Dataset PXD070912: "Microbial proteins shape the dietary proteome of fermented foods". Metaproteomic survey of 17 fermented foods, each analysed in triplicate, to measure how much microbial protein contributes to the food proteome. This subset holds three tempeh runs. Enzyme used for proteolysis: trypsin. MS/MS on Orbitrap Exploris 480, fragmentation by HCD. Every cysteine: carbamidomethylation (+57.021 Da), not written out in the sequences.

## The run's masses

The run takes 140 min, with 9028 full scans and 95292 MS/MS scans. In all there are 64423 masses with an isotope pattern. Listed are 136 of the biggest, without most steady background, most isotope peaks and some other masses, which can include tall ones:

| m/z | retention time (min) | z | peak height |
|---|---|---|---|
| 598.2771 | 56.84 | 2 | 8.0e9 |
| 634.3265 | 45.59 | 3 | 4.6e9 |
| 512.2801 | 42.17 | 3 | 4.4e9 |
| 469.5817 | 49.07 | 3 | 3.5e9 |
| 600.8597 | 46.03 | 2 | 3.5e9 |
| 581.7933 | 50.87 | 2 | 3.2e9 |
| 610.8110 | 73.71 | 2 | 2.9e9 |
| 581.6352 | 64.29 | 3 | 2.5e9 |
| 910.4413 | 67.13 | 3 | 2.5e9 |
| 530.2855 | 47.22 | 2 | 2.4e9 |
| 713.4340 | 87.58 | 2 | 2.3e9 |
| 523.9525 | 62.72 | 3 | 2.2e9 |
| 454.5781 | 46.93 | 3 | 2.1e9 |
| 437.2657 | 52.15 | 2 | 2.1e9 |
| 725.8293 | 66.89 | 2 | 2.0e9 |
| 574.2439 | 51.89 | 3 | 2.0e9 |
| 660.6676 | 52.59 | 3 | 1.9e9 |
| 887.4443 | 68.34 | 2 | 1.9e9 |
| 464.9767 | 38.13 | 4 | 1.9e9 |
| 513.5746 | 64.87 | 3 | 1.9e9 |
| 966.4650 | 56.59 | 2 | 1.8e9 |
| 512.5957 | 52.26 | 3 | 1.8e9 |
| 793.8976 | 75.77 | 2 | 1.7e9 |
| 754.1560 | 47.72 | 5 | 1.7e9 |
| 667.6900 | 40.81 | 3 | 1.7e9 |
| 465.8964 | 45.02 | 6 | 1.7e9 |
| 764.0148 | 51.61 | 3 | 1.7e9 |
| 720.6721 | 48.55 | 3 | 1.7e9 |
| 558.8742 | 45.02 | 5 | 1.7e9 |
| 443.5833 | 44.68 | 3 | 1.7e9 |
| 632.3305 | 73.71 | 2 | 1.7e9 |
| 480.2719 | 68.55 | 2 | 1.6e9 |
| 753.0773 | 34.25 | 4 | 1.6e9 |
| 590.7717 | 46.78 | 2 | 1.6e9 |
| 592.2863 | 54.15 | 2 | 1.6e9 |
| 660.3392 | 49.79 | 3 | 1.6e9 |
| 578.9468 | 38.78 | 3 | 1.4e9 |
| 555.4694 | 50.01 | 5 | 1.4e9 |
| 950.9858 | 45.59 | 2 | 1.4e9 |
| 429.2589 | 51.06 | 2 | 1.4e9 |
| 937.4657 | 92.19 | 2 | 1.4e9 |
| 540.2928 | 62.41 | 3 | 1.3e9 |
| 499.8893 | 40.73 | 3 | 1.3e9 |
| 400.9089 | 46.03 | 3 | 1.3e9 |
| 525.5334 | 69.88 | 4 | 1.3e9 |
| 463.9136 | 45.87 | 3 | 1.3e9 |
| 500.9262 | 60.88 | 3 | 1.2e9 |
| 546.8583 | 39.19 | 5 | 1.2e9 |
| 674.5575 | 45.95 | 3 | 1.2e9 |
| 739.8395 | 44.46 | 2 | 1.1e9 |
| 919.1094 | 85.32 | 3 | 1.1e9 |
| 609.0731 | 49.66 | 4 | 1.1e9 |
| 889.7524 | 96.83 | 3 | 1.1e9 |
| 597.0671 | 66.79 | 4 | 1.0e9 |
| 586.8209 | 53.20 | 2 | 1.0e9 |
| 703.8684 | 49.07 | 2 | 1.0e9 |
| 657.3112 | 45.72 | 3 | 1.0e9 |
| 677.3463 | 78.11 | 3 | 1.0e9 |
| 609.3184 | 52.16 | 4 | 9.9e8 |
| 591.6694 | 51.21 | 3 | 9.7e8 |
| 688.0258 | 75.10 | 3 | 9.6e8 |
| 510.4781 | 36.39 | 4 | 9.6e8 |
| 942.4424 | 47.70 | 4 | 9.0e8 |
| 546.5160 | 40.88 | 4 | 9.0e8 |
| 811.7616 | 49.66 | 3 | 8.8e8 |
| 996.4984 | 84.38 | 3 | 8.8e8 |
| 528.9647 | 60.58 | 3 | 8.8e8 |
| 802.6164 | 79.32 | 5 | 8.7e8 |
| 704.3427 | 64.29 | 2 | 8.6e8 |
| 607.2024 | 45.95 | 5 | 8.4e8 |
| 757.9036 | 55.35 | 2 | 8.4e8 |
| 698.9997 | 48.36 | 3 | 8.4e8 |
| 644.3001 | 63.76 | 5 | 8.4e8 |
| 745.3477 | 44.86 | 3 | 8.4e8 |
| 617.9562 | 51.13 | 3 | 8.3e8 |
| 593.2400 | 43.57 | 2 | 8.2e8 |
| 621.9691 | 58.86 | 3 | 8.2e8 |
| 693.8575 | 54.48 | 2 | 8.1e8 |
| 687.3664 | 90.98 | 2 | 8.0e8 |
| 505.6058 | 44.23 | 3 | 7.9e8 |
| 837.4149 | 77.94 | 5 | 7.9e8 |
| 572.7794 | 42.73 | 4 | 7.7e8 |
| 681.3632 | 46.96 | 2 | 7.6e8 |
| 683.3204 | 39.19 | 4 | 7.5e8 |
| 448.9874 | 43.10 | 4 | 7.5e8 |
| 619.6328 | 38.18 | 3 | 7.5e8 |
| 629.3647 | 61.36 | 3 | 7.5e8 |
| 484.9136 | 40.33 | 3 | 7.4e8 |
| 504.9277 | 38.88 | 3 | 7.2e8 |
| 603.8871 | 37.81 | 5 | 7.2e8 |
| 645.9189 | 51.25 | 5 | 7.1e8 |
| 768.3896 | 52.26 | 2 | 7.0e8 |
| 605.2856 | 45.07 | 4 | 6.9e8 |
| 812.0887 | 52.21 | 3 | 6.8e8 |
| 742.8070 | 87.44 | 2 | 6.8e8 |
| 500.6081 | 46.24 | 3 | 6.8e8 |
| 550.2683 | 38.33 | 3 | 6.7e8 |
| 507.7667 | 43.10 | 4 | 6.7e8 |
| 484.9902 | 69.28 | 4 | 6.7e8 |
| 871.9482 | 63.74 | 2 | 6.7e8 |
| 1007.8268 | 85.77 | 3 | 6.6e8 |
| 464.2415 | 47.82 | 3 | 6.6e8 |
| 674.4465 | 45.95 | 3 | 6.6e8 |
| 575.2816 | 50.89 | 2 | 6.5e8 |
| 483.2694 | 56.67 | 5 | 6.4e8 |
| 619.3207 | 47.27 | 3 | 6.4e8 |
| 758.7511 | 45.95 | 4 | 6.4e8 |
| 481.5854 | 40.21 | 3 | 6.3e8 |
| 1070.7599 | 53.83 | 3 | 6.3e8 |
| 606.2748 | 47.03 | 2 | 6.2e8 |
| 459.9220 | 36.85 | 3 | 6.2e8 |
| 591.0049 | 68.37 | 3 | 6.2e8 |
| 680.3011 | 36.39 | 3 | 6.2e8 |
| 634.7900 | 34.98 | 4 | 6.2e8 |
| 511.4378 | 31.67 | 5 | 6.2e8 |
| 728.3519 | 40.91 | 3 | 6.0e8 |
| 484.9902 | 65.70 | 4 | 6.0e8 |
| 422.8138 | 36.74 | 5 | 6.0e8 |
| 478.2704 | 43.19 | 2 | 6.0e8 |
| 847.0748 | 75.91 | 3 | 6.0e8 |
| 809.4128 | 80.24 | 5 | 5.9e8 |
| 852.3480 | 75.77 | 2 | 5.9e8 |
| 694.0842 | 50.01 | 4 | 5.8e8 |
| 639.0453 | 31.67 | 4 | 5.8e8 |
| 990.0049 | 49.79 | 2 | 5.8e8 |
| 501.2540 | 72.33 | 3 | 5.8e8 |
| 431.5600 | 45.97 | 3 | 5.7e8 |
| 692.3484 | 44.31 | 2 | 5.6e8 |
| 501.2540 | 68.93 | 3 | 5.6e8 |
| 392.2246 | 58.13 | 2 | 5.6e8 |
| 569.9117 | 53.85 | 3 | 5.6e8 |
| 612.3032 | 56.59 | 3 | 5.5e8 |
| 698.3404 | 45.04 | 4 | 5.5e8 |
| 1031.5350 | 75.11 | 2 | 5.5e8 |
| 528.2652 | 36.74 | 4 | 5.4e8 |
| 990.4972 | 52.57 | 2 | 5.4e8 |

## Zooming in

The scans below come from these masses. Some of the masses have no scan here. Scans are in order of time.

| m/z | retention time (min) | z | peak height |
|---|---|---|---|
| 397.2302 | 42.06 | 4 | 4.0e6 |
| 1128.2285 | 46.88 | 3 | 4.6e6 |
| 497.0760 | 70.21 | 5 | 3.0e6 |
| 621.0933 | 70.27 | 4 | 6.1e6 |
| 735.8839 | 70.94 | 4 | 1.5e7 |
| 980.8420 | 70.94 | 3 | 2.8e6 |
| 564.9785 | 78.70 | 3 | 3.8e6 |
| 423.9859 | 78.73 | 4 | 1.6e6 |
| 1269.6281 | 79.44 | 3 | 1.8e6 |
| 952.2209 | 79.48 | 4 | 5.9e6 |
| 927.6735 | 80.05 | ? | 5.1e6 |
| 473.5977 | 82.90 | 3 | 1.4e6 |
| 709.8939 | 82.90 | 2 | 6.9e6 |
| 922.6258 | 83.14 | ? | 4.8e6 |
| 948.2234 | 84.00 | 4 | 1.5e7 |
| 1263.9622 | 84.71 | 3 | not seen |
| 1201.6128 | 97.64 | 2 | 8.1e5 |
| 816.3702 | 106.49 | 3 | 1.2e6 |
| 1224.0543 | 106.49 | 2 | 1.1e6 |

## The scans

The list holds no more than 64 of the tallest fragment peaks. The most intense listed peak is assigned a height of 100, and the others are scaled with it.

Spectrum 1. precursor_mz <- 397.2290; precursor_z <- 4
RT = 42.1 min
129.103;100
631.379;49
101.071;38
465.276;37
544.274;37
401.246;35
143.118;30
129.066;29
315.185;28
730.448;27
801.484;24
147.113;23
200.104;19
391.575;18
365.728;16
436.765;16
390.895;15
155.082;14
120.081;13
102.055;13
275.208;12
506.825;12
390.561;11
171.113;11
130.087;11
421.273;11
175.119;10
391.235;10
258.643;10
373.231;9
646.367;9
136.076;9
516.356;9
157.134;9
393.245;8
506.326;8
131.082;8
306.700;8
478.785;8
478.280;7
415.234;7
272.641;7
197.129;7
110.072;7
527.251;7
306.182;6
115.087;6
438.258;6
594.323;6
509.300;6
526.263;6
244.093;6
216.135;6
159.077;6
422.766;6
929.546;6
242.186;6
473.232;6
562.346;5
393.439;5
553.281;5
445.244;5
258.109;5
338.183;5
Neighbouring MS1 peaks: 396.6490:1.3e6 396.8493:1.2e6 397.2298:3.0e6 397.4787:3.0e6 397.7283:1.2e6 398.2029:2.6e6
ID: ASKQEIGAAVDQLKK (confidence 99%)
Fragment annotation: 101.071 is imm Q; 102.055 is imm E; 129.103 is y1-H2O; 130.087 is y1-NH3; 131.082 is a2; 147.113 is y1; 159.077 is b2; 200.104 is int. GAA; 272.641 is b5²⁺; 275.208 is y2; 365.728 is y6²⁺; 401.246 is y7²⁺; 415.234 is b4; 436.765 is y8²⁺; 465.276 is y9²⁺; 516.356 is y4; 526.263 is b5-H2O; 527.251 is b5-NH3; 544.274 is b5; 631.379 is y5; 730.448 is y6; 801.484 is y7; 929.546 is y9

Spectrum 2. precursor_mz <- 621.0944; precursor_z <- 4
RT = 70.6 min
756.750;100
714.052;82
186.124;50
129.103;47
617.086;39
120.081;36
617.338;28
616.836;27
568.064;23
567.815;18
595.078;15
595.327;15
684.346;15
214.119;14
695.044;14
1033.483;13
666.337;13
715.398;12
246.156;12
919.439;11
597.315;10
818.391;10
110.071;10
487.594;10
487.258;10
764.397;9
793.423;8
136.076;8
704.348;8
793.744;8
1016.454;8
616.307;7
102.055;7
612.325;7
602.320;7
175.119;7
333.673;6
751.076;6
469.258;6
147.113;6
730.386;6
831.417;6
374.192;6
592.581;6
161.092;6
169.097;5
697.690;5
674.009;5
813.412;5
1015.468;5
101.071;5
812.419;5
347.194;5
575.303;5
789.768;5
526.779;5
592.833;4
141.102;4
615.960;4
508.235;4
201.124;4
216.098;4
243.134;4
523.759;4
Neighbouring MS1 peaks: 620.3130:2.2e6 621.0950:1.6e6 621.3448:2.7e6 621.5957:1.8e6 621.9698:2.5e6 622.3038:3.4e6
ID: NVKGPVREGDILTLLESEREAR (confidence 90%)
Fragment annotation: 102.055 is imm E; 175.119 is y1; 186.124 is a2; 214.119 is b2; 243.134 is int. LE; 246.156 is y2; 374.192 is y6²⁺; 526.779 is b10²⁺; 567.815 is y20⁴⁺; 568.064 is y20⁴⁺ isotope; 592.581 is y21⁴⁺; 592.833 is y21⁴⁺ isotope; 602.320 is y10²⁺; 616.836 is precursor-NH3⁴⁺; 617.086 is precursor-NH3⁴⁺ isotope; 617.338 is precursor-NH3⁴⁺ 2nd isotope; 695.044 is y18³⁺; 714.052 is y19³⁺; 715.398 is y12²⁺; 756.750 is y20³⁺; 764.397 is y13-NH3²⁺; 789.768 is y21³⁺
Likely co-fragmented peptide: HFLAQSFNTNEDIAEK, charge 3, m/z 621.97; its peaks: 147.113 is y1; 347.194 is y3; 469.258 is b4; 575.303 is y5; 597.315 is b5; 684.346 is b6; 704.348 is y6; 818.391 is y7; 831.417 is b7; 919.439 is y8; 1033.483 is y9

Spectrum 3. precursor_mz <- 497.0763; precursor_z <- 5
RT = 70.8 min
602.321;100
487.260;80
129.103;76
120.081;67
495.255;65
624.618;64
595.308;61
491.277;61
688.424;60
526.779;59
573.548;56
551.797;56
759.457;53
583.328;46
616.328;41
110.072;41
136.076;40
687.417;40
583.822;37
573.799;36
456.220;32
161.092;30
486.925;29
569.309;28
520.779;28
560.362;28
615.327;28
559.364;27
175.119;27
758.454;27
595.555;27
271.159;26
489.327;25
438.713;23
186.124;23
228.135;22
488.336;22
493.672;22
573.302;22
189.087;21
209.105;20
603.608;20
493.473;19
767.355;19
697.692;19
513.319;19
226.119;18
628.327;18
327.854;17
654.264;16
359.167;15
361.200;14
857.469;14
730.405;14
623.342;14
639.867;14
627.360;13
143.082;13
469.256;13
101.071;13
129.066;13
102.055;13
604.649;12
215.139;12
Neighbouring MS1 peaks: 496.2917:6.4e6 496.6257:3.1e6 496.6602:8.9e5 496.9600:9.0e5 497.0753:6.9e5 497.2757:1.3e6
Same neutral mass as scan 2, in a different charge state and at about the same time. Recurring here: that scan's b10²⁺, y1 and y10²⁺.
ID: NVKGPVREGDILTLLESEREAR (confidence 90%)
Fragment annotation: 102.055 is imm E; 175.119 is y1; 186.124 is a2; 438.713 is y7²⁺; 493.473 is precursor-H2O⁵⁺; 493.672 is precursor-NH3⁵⁺; 495.255 is y8²⁺; 526.779 is b10²⁺; 551.797 is y9²⁺; 602.321 is y10²⁺; 639.867 is b12²⁺

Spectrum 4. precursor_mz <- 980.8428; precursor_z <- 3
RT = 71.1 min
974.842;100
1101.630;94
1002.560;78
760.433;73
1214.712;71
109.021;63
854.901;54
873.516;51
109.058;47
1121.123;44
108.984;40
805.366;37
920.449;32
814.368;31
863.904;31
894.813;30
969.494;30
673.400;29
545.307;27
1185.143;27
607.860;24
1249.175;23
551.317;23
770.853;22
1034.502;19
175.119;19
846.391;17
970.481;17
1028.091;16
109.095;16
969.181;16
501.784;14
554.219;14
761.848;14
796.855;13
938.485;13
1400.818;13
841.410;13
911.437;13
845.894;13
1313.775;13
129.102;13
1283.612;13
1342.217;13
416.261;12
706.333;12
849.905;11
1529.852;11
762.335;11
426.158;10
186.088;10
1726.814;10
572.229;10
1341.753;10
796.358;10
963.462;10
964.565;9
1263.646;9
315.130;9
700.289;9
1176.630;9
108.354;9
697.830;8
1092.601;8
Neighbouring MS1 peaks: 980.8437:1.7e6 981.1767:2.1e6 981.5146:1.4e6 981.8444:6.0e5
ID: EEGQQQGEQRLQESVIVEISKEQIR (confidence 99%)
Fragment annotation: 175.119 is y1; 186.088 is int. GQ; 315.130 is int. EGQ; 416.261 is y3; 426.158 is b4-H2O; 501.784 is y8²⁺; 545.307 is y4; 551.317 is y9²⁺; 554.219 is b5-H2O; 572.229 is b5; 607.860 is y10²⁺; 673.400 is y5; 700.289 is b6; 706.333 is b12²⁺; 760.433 is y6; 761.848 is b13-H2O²⁺; 762.335 is b13-NH3²⁺; 770.853 is b13²⁺; 805.366 is b14-H2O²⁺; 814.368 is b14²⁺; 854.901 is b15-H2O²⁺; 863.904 is b15²⁺; 873.516 is y7; 894.813 is y23³⁺; 911.437 is b16-H2O²⁺; 920.449 is b16²⁺; 974.842 is precursor-H2O³⁺; 1002.560 is y8; 1028.091 is y17²⁺; 1034.502 is b18²⁺; 1092.601 is y18²⁺; 1101.630 is y9; 1121.123 is y19²⁺; 1176.630 is y20-NH3²⁺; 1185.143 is y20²⁺; 1214.712 is y10; 1249.175 is y21²⁺; 1283.612 is b11; 1313.775 is y11; 1400.818 is y12; 1529.852 is y13; 1726.814 is b15

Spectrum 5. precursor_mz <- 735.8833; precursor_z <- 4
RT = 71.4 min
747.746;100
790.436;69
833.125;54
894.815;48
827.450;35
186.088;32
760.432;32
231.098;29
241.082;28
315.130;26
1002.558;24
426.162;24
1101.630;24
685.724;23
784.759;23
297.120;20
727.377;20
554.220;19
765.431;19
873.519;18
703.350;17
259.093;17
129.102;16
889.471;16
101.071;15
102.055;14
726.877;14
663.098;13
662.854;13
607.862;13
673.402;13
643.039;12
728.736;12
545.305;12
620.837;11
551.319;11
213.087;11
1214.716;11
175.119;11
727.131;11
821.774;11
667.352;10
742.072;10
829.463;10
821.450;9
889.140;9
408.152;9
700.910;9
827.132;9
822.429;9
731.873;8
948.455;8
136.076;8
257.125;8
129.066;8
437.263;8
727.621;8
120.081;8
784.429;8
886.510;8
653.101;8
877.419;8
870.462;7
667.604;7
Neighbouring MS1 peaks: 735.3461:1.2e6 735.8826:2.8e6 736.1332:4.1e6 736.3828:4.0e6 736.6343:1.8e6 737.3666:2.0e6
The same neutral mass as scan 4, at another charge and at about the same time. Recurring here: scan 4's y6, y7, y8, y9, y9²⁺, y10, y10²⁺ and y23³⁺.
ID: EEGQQQGEQRLQESVIVEISKEQIR (confidence 99%)
Fragment annotation: 101.071 is imm Q; 102.055 is a1; 175.119 is y1; 186.088 is int. GQ; 231.098 is a2; 241.082 is b2-H2O; 257.125 is int. QQ; 259.093 is b2; 297.120 is int. EGQ-H2O; 315.130 is int. EGQ; 426.162 is b4-H2O; 437.263 is y7²⁺; 545.305 is y4; 551.319 is y9²⁺; 554.220 is b5-H2O; 607.862 is y10²⁺; 643.039 is y16³⁺; 673.402 is y5; 685.724 is y17³⁺; 700.910 is y12²⁺; 728.736 is y18³⁺; 747.746 is y19³⁺; 760.432 is y6; 765.431 is y13²⁺; 790.436 is y20³⁺; 829.463 is y14²⁺; 833.125 is y21³⁺; 873.519 is y7; 894.815 is y23³⁺; 1002.558 is y8; 1101.630 is y9; 1214.716 is y10

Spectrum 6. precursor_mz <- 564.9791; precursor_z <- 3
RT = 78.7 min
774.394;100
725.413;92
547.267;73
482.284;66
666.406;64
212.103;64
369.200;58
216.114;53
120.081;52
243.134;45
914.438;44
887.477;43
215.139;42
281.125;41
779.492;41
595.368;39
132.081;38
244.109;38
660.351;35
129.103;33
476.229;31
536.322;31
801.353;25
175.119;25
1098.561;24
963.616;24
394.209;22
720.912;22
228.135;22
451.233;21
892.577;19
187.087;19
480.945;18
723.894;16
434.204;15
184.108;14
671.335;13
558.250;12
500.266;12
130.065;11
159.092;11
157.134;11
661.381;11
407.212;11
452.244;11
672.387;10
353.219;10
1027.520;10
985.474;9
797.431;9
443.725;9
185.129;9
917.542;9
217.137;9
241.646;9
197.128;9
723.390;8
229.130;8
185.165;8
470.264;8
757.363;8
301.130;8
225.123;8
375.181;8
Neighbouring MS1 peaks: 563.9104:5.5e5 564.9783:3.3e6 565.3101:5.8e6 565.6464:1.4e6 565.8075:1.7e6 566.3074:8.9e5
ID: GWGADDKAIIAILGHR (confidence 99%)
Fragment annotation: 159.092 is imm W; 175.119 is y1; 216.114 is a2; 241.646 is y4²⁺; 244.109 is b2; 301.130 is b3; 369.200 is y3; 482.284 is y4; 595.368 is y5; 661.381 is y12²⁺; 666.406 is y6; 725.413 is y14²⁺; 779.492 is y7; 801.353 is b8; 892.577 is y8; 914.438 is b9; 963.616 is y9; 1027.520 is b10; 1098.561 is b11

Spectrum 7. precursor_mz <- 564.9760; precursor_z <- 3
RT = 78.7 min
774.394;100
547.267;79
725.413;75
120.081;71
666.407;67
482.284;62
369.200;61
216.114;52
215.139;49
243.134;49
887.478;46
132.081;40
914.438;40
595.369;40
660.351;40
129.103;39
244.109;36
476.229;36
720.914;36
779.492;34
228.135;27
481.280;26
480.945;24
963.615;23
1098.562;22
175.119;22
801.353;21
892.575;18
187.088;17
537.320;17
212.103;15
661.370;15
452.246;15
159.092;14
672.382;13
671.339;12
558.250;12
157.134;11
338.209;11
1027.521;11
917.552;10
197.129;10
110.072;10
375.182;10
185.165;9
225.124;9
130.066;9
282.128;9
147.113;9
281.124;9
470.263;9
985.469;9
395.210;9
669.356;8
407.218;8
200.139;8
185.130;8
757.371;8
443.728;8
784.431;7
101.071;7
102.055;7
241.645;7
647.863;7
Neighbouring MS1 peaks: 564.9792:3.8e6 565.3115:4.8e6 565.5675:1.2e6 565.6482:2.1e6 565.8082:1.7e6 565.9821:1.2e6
The same precursor as scan 6 and at about the same time. The peaks in common include that scan's y4, y4²⁺, y5, y6, y7, y8, y9 and y14²⁺.
ID: GWGADDKAIIAILGHR (confidence 99%)
Fragment annotation: 110.072 is imm H; 159.092 is imm W; 175.119 is y1; 216.114 is a2; 241.645 is y4²⁺; 244.109 is b2; 369.200 is y3; 482.284 is y4; 595.369 is y5; 666.407 is y6; 725.413 is y14²⁺; 779.492 is y7; 801.353 is b8; 892.575 is y8; 914.438 is b9; 963.615 is y9; 1027.521 is b10; 1098.562 is b11

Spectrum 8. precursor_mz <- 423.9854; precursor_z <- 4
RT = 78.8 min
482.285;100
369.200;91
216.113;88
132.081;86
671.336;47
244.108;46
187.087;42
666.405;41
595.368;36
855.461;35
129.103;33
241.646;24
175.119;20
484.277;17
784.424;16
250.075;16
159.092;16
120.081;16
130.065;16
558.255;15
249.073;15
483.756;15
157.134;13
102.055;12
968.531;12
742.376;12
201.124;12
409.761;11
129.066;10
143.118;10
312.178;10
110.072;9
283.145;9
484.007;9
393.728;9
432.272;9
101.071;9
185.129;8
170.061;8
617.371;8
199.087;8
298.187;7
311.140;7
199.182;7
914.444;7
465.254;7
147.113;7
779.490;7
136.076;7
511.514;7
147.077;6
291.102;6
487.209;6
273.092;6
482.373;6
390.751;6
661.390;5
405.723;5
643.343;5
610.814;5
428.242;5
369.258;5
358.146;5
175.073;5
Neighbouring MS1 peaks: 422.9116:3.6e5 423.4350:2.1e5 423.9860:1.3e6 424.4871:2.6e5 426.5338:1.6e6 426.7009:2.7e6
The same neutral mass as scan 6, in a different charge state and at about the same time. The peaks in common include scan 6's y1, y3, y4, y4²⁺, y5, y6, y7 and y12²⁺.
ID: GWGADDKAIIAILGHR (confidence 99%)
Fragment annotation: 101.071 is int. GA-CO; 110.072 is imm H; 129.066 is int. GA; 157.134 is int. AI-CO; 159.092 is imm W; 175.119 is y1; 185.129 is int. AI; 216.113 is a2; 241.646 is y4²⁺; 244.108 is b2; 298.187 is y5²⁺; 312.178 is y2; 369.200 is y3; 465.254 is y4-NH3; 482.285 is y4; 595.368 is y5; 661.390 is y12²⁺; 666.405 is y6; 779.490 is y7; 914.444 is b9

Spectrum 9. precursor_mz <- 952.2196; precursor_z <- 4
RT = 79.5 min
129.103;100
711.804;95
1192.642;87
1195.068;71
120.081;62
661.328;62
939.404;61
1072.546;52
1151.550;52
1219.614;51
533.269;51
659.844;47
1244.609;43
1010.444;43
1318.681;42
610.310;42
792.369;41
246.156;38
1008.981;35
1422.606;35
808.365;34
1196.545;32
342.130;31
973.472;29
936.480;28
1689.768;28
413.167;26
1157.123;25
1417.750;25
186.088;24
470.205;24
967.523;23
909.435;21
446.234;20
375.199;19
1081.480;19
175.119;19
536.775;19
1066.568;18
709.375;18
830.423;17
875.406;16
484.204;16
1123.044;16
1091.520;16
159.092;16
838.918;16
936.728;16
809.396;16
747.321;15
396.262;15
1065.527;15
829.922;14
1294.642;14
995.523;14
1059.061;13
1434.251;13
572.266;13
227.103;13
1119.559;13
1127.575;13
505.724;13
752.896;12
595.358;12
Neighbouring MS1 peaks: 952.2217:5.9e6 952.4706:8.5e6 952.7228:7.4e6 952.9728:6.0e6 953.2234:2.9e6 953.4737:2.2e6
ID: GQNPIKYGDVFVVSGDLAQKPVAPEDAAM(+15.99)MQSAEAR (confidence 70%); or GQNPIKYGDVFVVSGDLAQKPVAPEDAAMM(+15.99)QSAEAR (confidence 30%)
The site of the modification is ambiguous.
Fragment annotation, taking the likeliest candidate: 120.081 is imm F; 175.119 is y1; 186.088 is b2; 227.103 is int. PE; 246.156 is y2; 342.130 is int. PED; 375.199 is y3; 396.262 is int. KPVA; 413.167 is int. APED; 446.234 is y4; 470.205 is y8²⁺; 484.204 is int. PEDAA; 505.724 is y9²⁺; 533.269 is y5; 536.775 is b10²⁺; 610.310 is b11²⁺; 659.844 is b12²⁺; 661.328 is y6; 709.375 is b13²⁺; 711.804 is y13²⁺; 747.321 is y14²⁺; 752.896 is b14²⁺; 792.369 is y7; 829.922 is b16-H2O²⁺; 830.423 is b16-H2O²⁺ isotope; 838.918 is b16²⁺; 875.406 is y8-CH4SO; 909.435 is y17²⁺; 939.404 is y8; 973.472 is b9; 1008.981 is y19²⁺; 1010.444 is y9; 1059.061 is b20²⁺; 1065.527 is y20²⁺; 1072.546 is b10; 1081.480 is y10; 1123.044 is y21²⁺; 1151.550 is y22²⁺; 1157.123 is b22²⁺; 1192.642 is b23²⁺; 1195.068 is y23²⁺; 1219.614 is b11; 1244.609 is y24²⁺; 1318.681 is b12; 1417.750 is b13; 1422.606 is y13; 1434.251 is b28²⁺; 1689.768 is y16

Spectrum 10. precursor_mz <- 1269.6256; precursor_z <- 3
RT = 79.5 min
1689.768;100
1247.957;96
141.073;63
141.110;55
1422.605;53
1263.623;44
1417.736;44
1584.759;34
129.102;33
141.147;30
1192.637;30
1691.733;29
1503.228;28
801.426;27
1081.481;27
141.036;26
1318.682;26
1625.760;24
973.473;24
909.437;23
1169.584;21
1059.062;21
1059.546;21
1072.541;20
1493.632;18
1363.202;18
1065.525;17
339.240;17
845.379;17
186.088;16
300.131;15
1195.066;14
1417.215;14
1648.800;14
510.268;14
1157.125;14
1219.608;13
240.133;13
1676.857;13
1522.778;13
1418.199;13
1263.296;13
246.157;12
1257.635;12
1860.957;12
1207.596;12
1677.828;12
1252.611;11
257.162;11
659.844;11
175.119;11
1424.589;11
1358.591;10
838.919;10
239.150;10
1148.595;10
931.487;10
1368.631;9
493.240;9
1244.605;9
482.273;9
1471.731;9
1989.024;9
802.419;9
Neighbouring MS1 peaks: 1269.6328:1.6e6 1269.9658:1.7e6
ID: GQNPIKYGDVFVVSGDLAQKPVAPEDAAMM(+15.99)QSAEAR isolated at M+1 (confidence 50%); or GQNPIKYGDVFVVSGDLAQKPVAPEDAAM(+15.99)MQSAEAR isolated at M+1 (confidence 45%)
The site of the modification is ambiguous.
Fragment annotation, taking the likeliest candidate: 175.119 is y1; 186.088 is b2; 246.157 is y2; 257.162 is int. QK; 300.131 is b3; 339.240 is int. PIK; 482.273 is a5; 493.240 is b5-NH3; 510.268 is b5; 659.844 is b12²⁺; 801.426 is b7; 838.919 is b16²⁺; 845.379 is y16²⁺; 909.437 is y17²⁺; 973.473 is b9; 1059.062 is b20²⁺; 1065.525 is y20²⁺; 1072.541 is b10; 1081.481 is y10; 1148.595 is b22-NH3²⁺; 1157.125 is b22²⁺; 1169.584 is y33³⁺; 1192.637 is b23²⁺; 1195.066 is y23²⁺; 1207.596 is y34³⁺; 1219.608 is b11; 1244.605 is y24²⁺; 1247.957 is precursor-CH4SO³⁺; 1263.296 is precursor-H2O³⁺; 1263.623 is precursor-NH3³⁺; 1318.682 is b12; 1363.202 is b26²⁺; 1417.215 is y27²⁺; 1417.736 is b13; 1422.605 is y13; 1493.632 is y14; 1503.228 is y29²⁺; 1584.759 is y30²⁺; 1625.760 is y16-CH4SO; 1648.800 is y31²⁺; 1676.857 is b16; 1689.768 is y16; 1860.957 is b18; 1989.024 is b19

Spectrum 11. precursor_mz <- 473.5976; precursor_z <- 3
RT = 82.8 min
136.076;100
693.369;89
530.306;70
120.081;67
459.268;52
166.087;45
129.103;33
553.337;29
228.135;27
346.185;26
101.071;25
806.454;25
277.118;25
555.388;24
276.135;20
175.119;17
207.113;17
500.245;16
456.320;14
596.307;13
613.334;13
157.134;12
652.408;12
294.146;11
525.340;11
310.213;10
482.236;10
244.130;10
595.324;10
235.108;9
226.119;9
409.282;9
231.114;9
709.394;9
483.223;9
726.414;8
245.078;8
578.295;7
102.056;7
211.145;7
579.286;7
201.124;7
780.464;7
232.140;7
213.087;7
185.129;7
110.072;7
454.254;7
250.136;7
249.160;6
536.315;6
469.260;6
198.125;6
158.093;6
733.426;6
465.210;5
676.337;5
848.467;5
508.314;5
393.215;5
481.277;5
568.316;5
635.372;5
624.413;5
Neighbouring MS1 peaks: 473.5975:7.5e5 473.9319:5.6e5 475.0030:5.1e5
ID: LNANSIIYALNGR (confidence 99%)
Fragment annotation: 136.076 is imm Y; 157.134 is int. AL-CO; 158.093 is y1-NH3; 175.119 is y1; 185.129 is int. AL; 201.124 is int. SI; 207.113 is int. YA-CO; 228.135 is b2; 232.140 is y2; 235.108 is int. YA; 346.185 is y3; 459.268 is y4; 482.236 is b5-H2O; 483.223 is b5-NH3; 500.245 is b5; 530.306 is y5; 595.324 is b6-H2O; 596.307 is b6-NH3; 613.334 is b6; 676.337 is y6-NH3; 693.369 is y6; 709.394 is b7-NH3; 726.414 is b7; 806.454 is y7

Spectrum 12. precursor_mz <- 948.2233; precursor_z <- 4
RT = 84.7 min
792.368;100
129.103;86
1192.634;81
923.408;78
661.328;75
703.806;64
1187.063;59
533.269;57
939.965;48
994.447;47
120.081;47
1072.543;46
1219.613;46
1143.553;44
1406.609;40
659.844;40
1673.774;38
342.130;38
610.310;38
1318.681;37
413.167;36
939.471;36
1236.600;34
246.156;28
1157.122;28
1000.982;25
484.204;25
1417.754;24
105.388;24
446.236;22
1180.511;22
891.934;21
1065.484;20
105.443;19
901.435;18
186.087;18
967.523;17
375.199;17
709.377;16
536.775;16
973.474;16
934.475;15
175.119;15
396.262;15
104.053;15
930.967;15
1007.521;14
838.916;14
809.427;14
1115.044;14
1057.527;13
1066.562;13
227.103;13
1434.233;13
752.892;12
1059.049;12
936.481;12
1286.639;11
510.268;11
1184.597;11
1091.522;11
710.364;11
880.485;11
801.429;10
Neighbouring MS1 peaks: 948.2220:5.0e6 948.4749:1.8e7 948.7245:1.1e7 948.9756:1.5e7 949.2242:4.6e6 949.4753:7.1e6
ID: GQNPIKYGDVFVVSGDLAQKPVAPEDAAMMQSAEAR (confidence 99%)
Fragment annotation: 104.053 is imm M; 120.081 is imm F; 175.119 is y1; 186.087 is b2; 227.103 is int. PE; 246.156 is y2; 342.130 is int. PED; 375.199 is y3; 396.262 is int. KPVA; 413.167 is int. APED; 446.236 is y4; 484.204 is int. PEDAA; 510.268 is b5; 533.269 is y5; 536.775 is b10²⁺; 610.310 is b11²⁺; 659.844 is b12²⁺; 661.328 is y6; 703.806 is y13²⁺; 709.377 is b13²⁺; 752.892 is b14²⁺; 792.368 is y7; 801.429 is b7; 838.916 is b16²⁺; 901.435 is y17²⁺; 923.408 is y8; 973.474 is b9; 994.447 is y9; 1000.982 is y19²⁺; 1057.527 is y20²⁺; 1059.049 is b20²⁺; 1065.484 is y10; 1072.543 is b10; 1115.044 is y21²⁺; 1143.553 is y22²⁺; 1157.122 is b22²⁺; 1180.511 is y11; 1187.063 is y23²⁺; 1192.634 is b23²⁺; 1219.613 is b11; 1236.600 is y24²⁺; 1318.681 is b12; 1406.609 is y13; 1417.754 is b13; 1434.233 is b28²⁺; 1673.774 is y16

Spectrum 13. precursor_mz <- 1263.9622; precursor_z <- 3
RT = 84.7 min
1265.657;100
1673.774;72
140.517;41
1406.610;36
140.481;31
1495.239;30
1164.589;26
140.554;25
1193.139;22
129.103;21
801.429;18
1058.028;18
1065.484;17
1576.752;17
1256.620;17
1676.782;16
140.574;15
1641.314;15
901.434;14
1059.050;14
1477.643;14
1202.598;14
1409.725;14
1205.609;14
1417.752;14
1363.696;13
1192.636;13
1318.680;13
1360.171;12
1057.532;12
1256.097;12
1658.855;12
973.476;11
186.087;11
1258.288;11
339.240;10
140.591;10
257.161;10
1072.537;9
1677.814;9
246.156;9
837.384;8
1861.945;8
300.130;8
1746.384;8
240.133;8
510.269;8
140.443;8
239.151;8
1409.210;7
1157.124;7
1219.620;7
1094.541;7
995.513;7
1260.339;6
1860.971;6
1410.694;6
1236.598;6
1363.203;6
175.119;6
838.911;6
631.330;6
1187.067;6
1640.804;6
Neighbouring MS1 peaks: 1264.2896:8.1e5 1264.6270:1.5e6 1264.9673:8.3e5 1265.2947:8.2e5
The same neutral mass as scan 12, in a different charge state and at about the same time. The peaks in common include scan 12's y2, y10, y13, y16, y17²⁺, y20²⁺, y23²⁺ and y24²⁺.
ID: GQNPIKYGDVFVVSGDLAQKPVAPEDAAMMQSAEAR (confidence 99%)
Fragment annotation: 175.119 is y1; 186.087 is b2; 246.156 is y2; 257.161 is int. QK; 300.130 is b3; 339.240 is int. PIK; 510.269 is b5; 801.429 is b7; 837.384 is y16²⁺; 838.911 is b16²⁺; 901.434 is y17²⁺; 973.476 is b9; 1057.532 is y20²⁺; 1058.028 is y20²⁺ isotope; 1059.050 is b20²⁺; 1065.484 is y10; 1072.537 is b10; 1157.124 is b22²⁺; 1187.067 is y23²⁺; 1192.636 is b23²⁺; 1193.139 is b23²⁺ isotope; 1202.598 is b11-NH3; 1219.620 is b11; 1236.598 is y24²⁺; 1258.288 is precursor-NH3³⁺; 1318.680 is b12; 1363.203 is b26²⁺; 1363.696 is b26²⁺ isotope; 1406.610 is y13; 1409.210 is y27²⁺; 1417.752 is b13; 1477.643 is y14; 1495.239 is y29²⁺; 1576.752 is y30²⁺; 1640.804 is y31²⁺; 1641.314 is y31²⁺ isotope; 1673.774 is y16; 1860.971 is b18

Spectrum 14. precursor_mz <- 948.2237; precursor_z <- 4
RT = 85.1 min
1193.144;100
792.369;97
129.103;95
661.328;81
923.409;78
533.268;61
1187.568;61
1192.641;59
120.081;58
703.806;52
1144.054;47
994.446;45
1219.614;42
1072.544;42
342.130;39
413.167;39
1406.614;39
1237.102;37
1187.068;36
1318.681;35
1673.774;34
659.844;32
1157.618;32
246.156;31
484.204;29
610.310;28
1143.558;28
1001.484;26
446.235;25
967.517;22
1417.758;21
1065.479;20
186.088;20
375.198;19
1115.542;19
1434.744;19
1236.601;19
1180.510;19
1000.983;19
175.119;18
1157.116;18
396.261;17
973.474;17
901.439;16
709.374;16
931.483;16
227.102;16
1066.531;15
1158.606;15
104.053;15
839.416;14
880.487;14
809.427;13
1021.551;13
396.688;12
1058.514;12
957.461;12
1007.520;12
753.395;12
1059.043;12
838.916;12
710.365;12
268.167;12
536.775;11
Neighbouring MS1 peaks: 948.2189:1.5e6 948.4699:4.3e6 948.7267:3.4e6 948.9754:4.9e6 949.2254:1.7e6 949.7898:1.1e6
The same neutral mass as scan 13, at another charge and at about the same time. Recurring here: scan 13's y1, y2, y10, y13, y16, y17²⁺, y23²⁺ and y24²⁺.
ID: GQNPIKYGDVFVVSGDLAQKPVAPEDAAMMQSAEAR (confidence 99%)
Fragment annotation: 104.053 is imm M; 120.081 is imm F; 175.119 is y1; 186.088 is b2; 227.102 is int. PE; 246.156 is y2; 268.167 is int. PVA; 342.130 is int. PED; 375.198 is y3; 396.261 is int. KPVA; 396.688 is y7²⁺; 413.167 is int. APED; 446.235 is y4; 484.204 is int. PEDAA; 533.268 is y5; 536.775 is b10²⁺; 610.310 is b11²⁺; 659.844 is b12²⁺; 661.328 is y6; 703.806 is y13²⁺; 709.374 is b13²⁺; 792.369 is y7; 838.916 is b16²⁺; 839.416 is b16²⁺ isotope; 901.439 is y17²⁺; 923.409 is y8; 973.474 is b9; 994.446 is y9; 1000.983 is y19²⁺; 1001.484 is y19²⁺ isotope; 1065.479 is y10; 1072.544 is b10; 1115.542 is b32³⁺; 1143.558 is y22²⁺; 1144.054 is y22²⁺ isotope; 1157.116 is b22²⁺; 1157.618 is b22²⁺ isotope; 1180.510 is y11; 1187.068 is y23²⁺; 1187.568 is y23²⁺ isotope; 1192.641 is b23²⁺; 1193.144 is b23²⁺ isotope; 1219.614 is b11; 1236.601 is y24²⁺; 1237.102 is y24²⁺ isotope; 1318.681 is b12; 1406.614 is y13; 1417.758 is b13; 1673.774 is y16

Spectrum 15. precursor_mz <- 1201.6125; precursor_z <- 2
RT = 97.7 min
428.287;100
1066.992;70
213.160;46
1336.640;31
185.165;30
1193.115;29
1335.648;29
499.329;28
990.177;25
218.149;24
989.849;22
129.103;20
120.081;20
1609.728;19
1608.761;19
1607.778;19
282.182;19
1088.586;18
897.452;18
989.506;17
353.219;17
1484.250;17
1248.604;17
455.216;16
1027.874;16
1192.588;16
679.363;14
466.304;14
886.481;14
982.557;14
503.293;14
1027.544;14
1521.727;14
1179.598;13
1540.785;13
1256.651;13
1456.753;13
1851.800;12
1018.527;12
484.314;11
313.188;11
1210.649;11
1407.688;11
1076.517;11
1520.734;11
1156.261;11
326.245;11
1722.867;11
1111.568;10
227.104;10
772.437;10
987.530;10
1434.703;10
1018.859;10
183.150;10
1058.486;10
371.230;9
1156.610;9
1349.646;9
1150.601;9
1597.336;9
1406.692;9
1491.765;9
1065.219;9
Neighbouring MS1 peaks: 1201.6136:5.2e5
ID: KPELDIVSNASCTTNCLAPLAK (confidence 99%)
Fragment annotation: 129.103 is y1-H2O; 218.149 is y2; 282.182 is int. LAP; 353.219 is int. APLA; 428.287 is y4; 455.216 is int. PELD; 499.329 is y5; 679.363 is b6-NH3; 772.437 is y7; 886.481 is y8; 987.530 is y9; 1088.586 is y10; 1192.588 is precursor-H2O²⁺; 1193.115 is precursor-NH3²⁺; 1248.604 is y11; 1335.648 is y12; 1336.640 is y12 isotope; 1406.692 is y13; 1407.688 is y13 isotope; 1520.734 is y14; 1521.727 is y14 isotope; 1607.778 is y15

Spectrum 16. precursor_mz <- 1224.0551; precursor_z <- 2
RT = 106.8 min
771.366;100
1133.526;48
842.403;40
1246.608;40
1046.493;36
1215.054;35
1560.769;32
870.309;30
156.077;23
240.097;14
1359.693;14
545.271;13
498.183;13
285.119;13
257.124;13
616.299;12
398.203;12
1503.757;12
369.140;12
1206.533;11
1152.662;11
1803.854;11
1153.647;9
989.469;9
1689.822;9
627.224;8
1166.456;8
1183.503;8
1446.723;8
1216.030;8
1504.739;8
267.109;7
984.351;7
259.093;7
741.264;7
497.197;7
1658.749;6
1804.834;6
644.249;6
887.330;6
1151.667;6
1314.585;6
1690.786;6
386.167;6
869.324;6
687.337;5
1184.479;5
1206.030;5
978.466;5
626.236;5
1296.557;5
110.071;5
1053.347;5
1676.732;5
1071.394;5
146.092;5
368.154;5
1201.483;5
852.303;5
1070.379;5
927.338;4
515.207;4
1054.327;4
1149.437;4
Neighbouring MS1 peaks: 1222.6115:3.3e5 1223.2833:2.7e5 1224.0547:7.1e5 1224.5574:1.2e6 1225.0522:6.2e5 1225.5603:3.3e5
ID: QQEEENEGGSILSGFAPEFLEH (confidence 99%)
Fragment annotation: 110.071 is imm H; 156.077 is y1; 240.097 is b2-NH3; 257.124 is b2; 259.093 is int. EE; 267.109 is y2-H2O; 285.119 is y2; 368.154 is b3-H2O; 369.140 is b3-NH3; 386.167 is b3; 398.203 is y3; 497.197 is b4-H2O; 498.183 is b4-NH3; 515.207 is b4; 545.271 is y4; 616.299 is int. PEFLE; 626.236 is b5-H2O; 627.224 is b5-NH3; 644.249 is b5; 741.264 is b6-NH3; 771.366 is y6; 842.403 is y7; 869.324 is b7-H2O; 870.309 is b7-NH3; 887.330 is b7; 927.338 is b8-NH3; 984.351 is b9-NH3; 989.469 is y8; 1046.493 is y9; 1071.394 is b10-NH3; 1133.526 is y10; 1184.479 is b11-NH3; 1215.054 is precursor-H2O²⁺; 1246.608 is y11; 1296.557 is b12-H2O; 1314.585 is b12; 1359.693 is y12; 1446.723 is y13; 1503.757 is y14; 1560.769 is y15; 1676.732 is b16; 1689.822 is y16; 1803.854 is y17

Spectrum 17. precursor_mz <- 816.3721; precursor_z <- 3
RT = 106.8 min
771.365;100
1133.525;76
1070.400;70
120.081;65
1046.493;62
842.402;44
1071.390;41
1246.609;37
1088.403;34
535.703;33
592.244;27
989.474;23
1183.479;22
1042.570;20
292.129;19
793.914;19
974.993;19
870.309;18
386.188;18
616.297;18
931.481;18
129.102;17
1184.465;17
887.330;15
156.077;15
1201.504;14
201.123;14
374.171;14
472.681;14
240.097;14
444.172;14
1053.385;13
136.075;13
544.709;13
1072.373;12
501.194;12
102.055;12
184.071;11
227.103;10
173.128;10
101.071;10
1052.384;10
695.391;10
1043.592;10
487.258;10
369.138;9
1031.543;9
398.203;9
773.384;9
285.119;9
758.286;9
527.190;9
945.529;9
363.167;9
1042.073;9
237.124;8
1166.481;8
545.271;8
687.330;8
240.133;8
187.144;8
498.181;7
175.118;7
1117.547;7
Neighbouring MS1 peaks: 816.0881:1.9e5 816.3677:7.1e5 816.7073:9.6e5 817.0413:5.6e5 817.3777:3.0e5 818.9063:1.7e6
The same neutral mass as scan 16, in a different charge state and at about the same time. Shared peaks include scan 16's y3, y4, y6, y7, y8, y9, y10 and y11.
ID: QQEEENEGGSILSGFAPEFLEH (confidence 99%)
Fragment annotation: 101.071 is a1; 102.055 is imm E; 120.081 is imm F; 156.077 is y1; 173.128 is int. SI-CO; 201.123 is int. SI; 227.103 is int. PE; 240.097 is b2-NH3; 285.119 is y2; 292.129 is int. SGF; 363.167 is int. SGFA; 369.138 is b3-NH3; 374.171 is int. PEF; 386.188 is y6²⁺; 398.203 is y3; 487.258 is int. PEFL; 498.181 is b4-NH3; 545.271 is y4; 616.297 is int. PEFLE; 771.365 is y6; 842.402 is y7; 870.309 is b7-NH3; 887.330 is b7; 989.474 is y8; 1046.493 is y9; 1070.400 is b10-H2O; 1071.390 is b10-NH3; 1088.403 is b10; 1133.525 is y10; 1183.479 is b11-H2O; 1184.465 is b11-NH3; 1201.504 is b11; 1246.609 is y11

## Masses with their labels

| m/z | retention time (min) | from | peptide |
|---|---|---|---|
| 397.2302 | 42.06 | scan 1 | ASKQEIGAAVDQLKK |
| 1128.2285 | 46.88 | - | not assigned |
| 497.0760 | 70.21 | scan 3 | NVKGPVREGDILTLLESEREAR |
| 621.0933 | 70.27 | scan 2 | NVKGPVREGDILTLLESEREAR |
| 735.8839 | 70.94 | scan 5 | EEGQQQGEQRLQESVIVEISKEQIR |
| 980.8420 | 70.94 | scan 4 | EEGQQQGEQRLQESVIVEISKEQIR |
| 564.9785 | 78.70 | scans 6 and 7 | GWGADDKAIIAILGHR |
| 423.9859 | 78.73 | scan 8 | GWGADDKAIIAILGHR |
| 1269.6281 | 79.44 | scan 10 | GQNPIKYGDVFVVSGDLAQKPVAPEDAAMM(+15.99)QSAEAR isolated at M+1 (site uncertain) |
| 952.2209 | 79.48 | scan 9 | GQNPIKYGDVFVVSGDLAQKPVAPEDAAM(+15.99)MQSAEAR (site uncertain) |
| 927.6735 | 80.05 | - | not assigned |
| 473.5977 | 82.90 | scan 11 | LNANSIIYALNGR |
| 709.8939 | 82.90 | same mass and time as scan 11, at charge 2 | LNANSIIYALNGR |
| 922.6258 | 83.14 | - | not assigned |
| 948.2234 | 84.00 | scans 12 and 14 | GQNPIKYGDVFVVSGDLAQKPVAPEDAAMMQSAEAR |
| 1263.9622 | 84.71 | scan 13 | GQNPIKYGDVFVVSGDLAQKPVAPEDAAMMQSAEAR |
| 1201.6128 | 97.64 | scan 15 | KPELDIVSNASCTTNCLAPLAK |
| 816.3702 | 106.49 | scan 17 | QQEEENEGGSILSGFAPEFLEH |
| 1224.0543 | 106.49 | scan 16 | QQEEENEGGSILSGFAPEFLEH |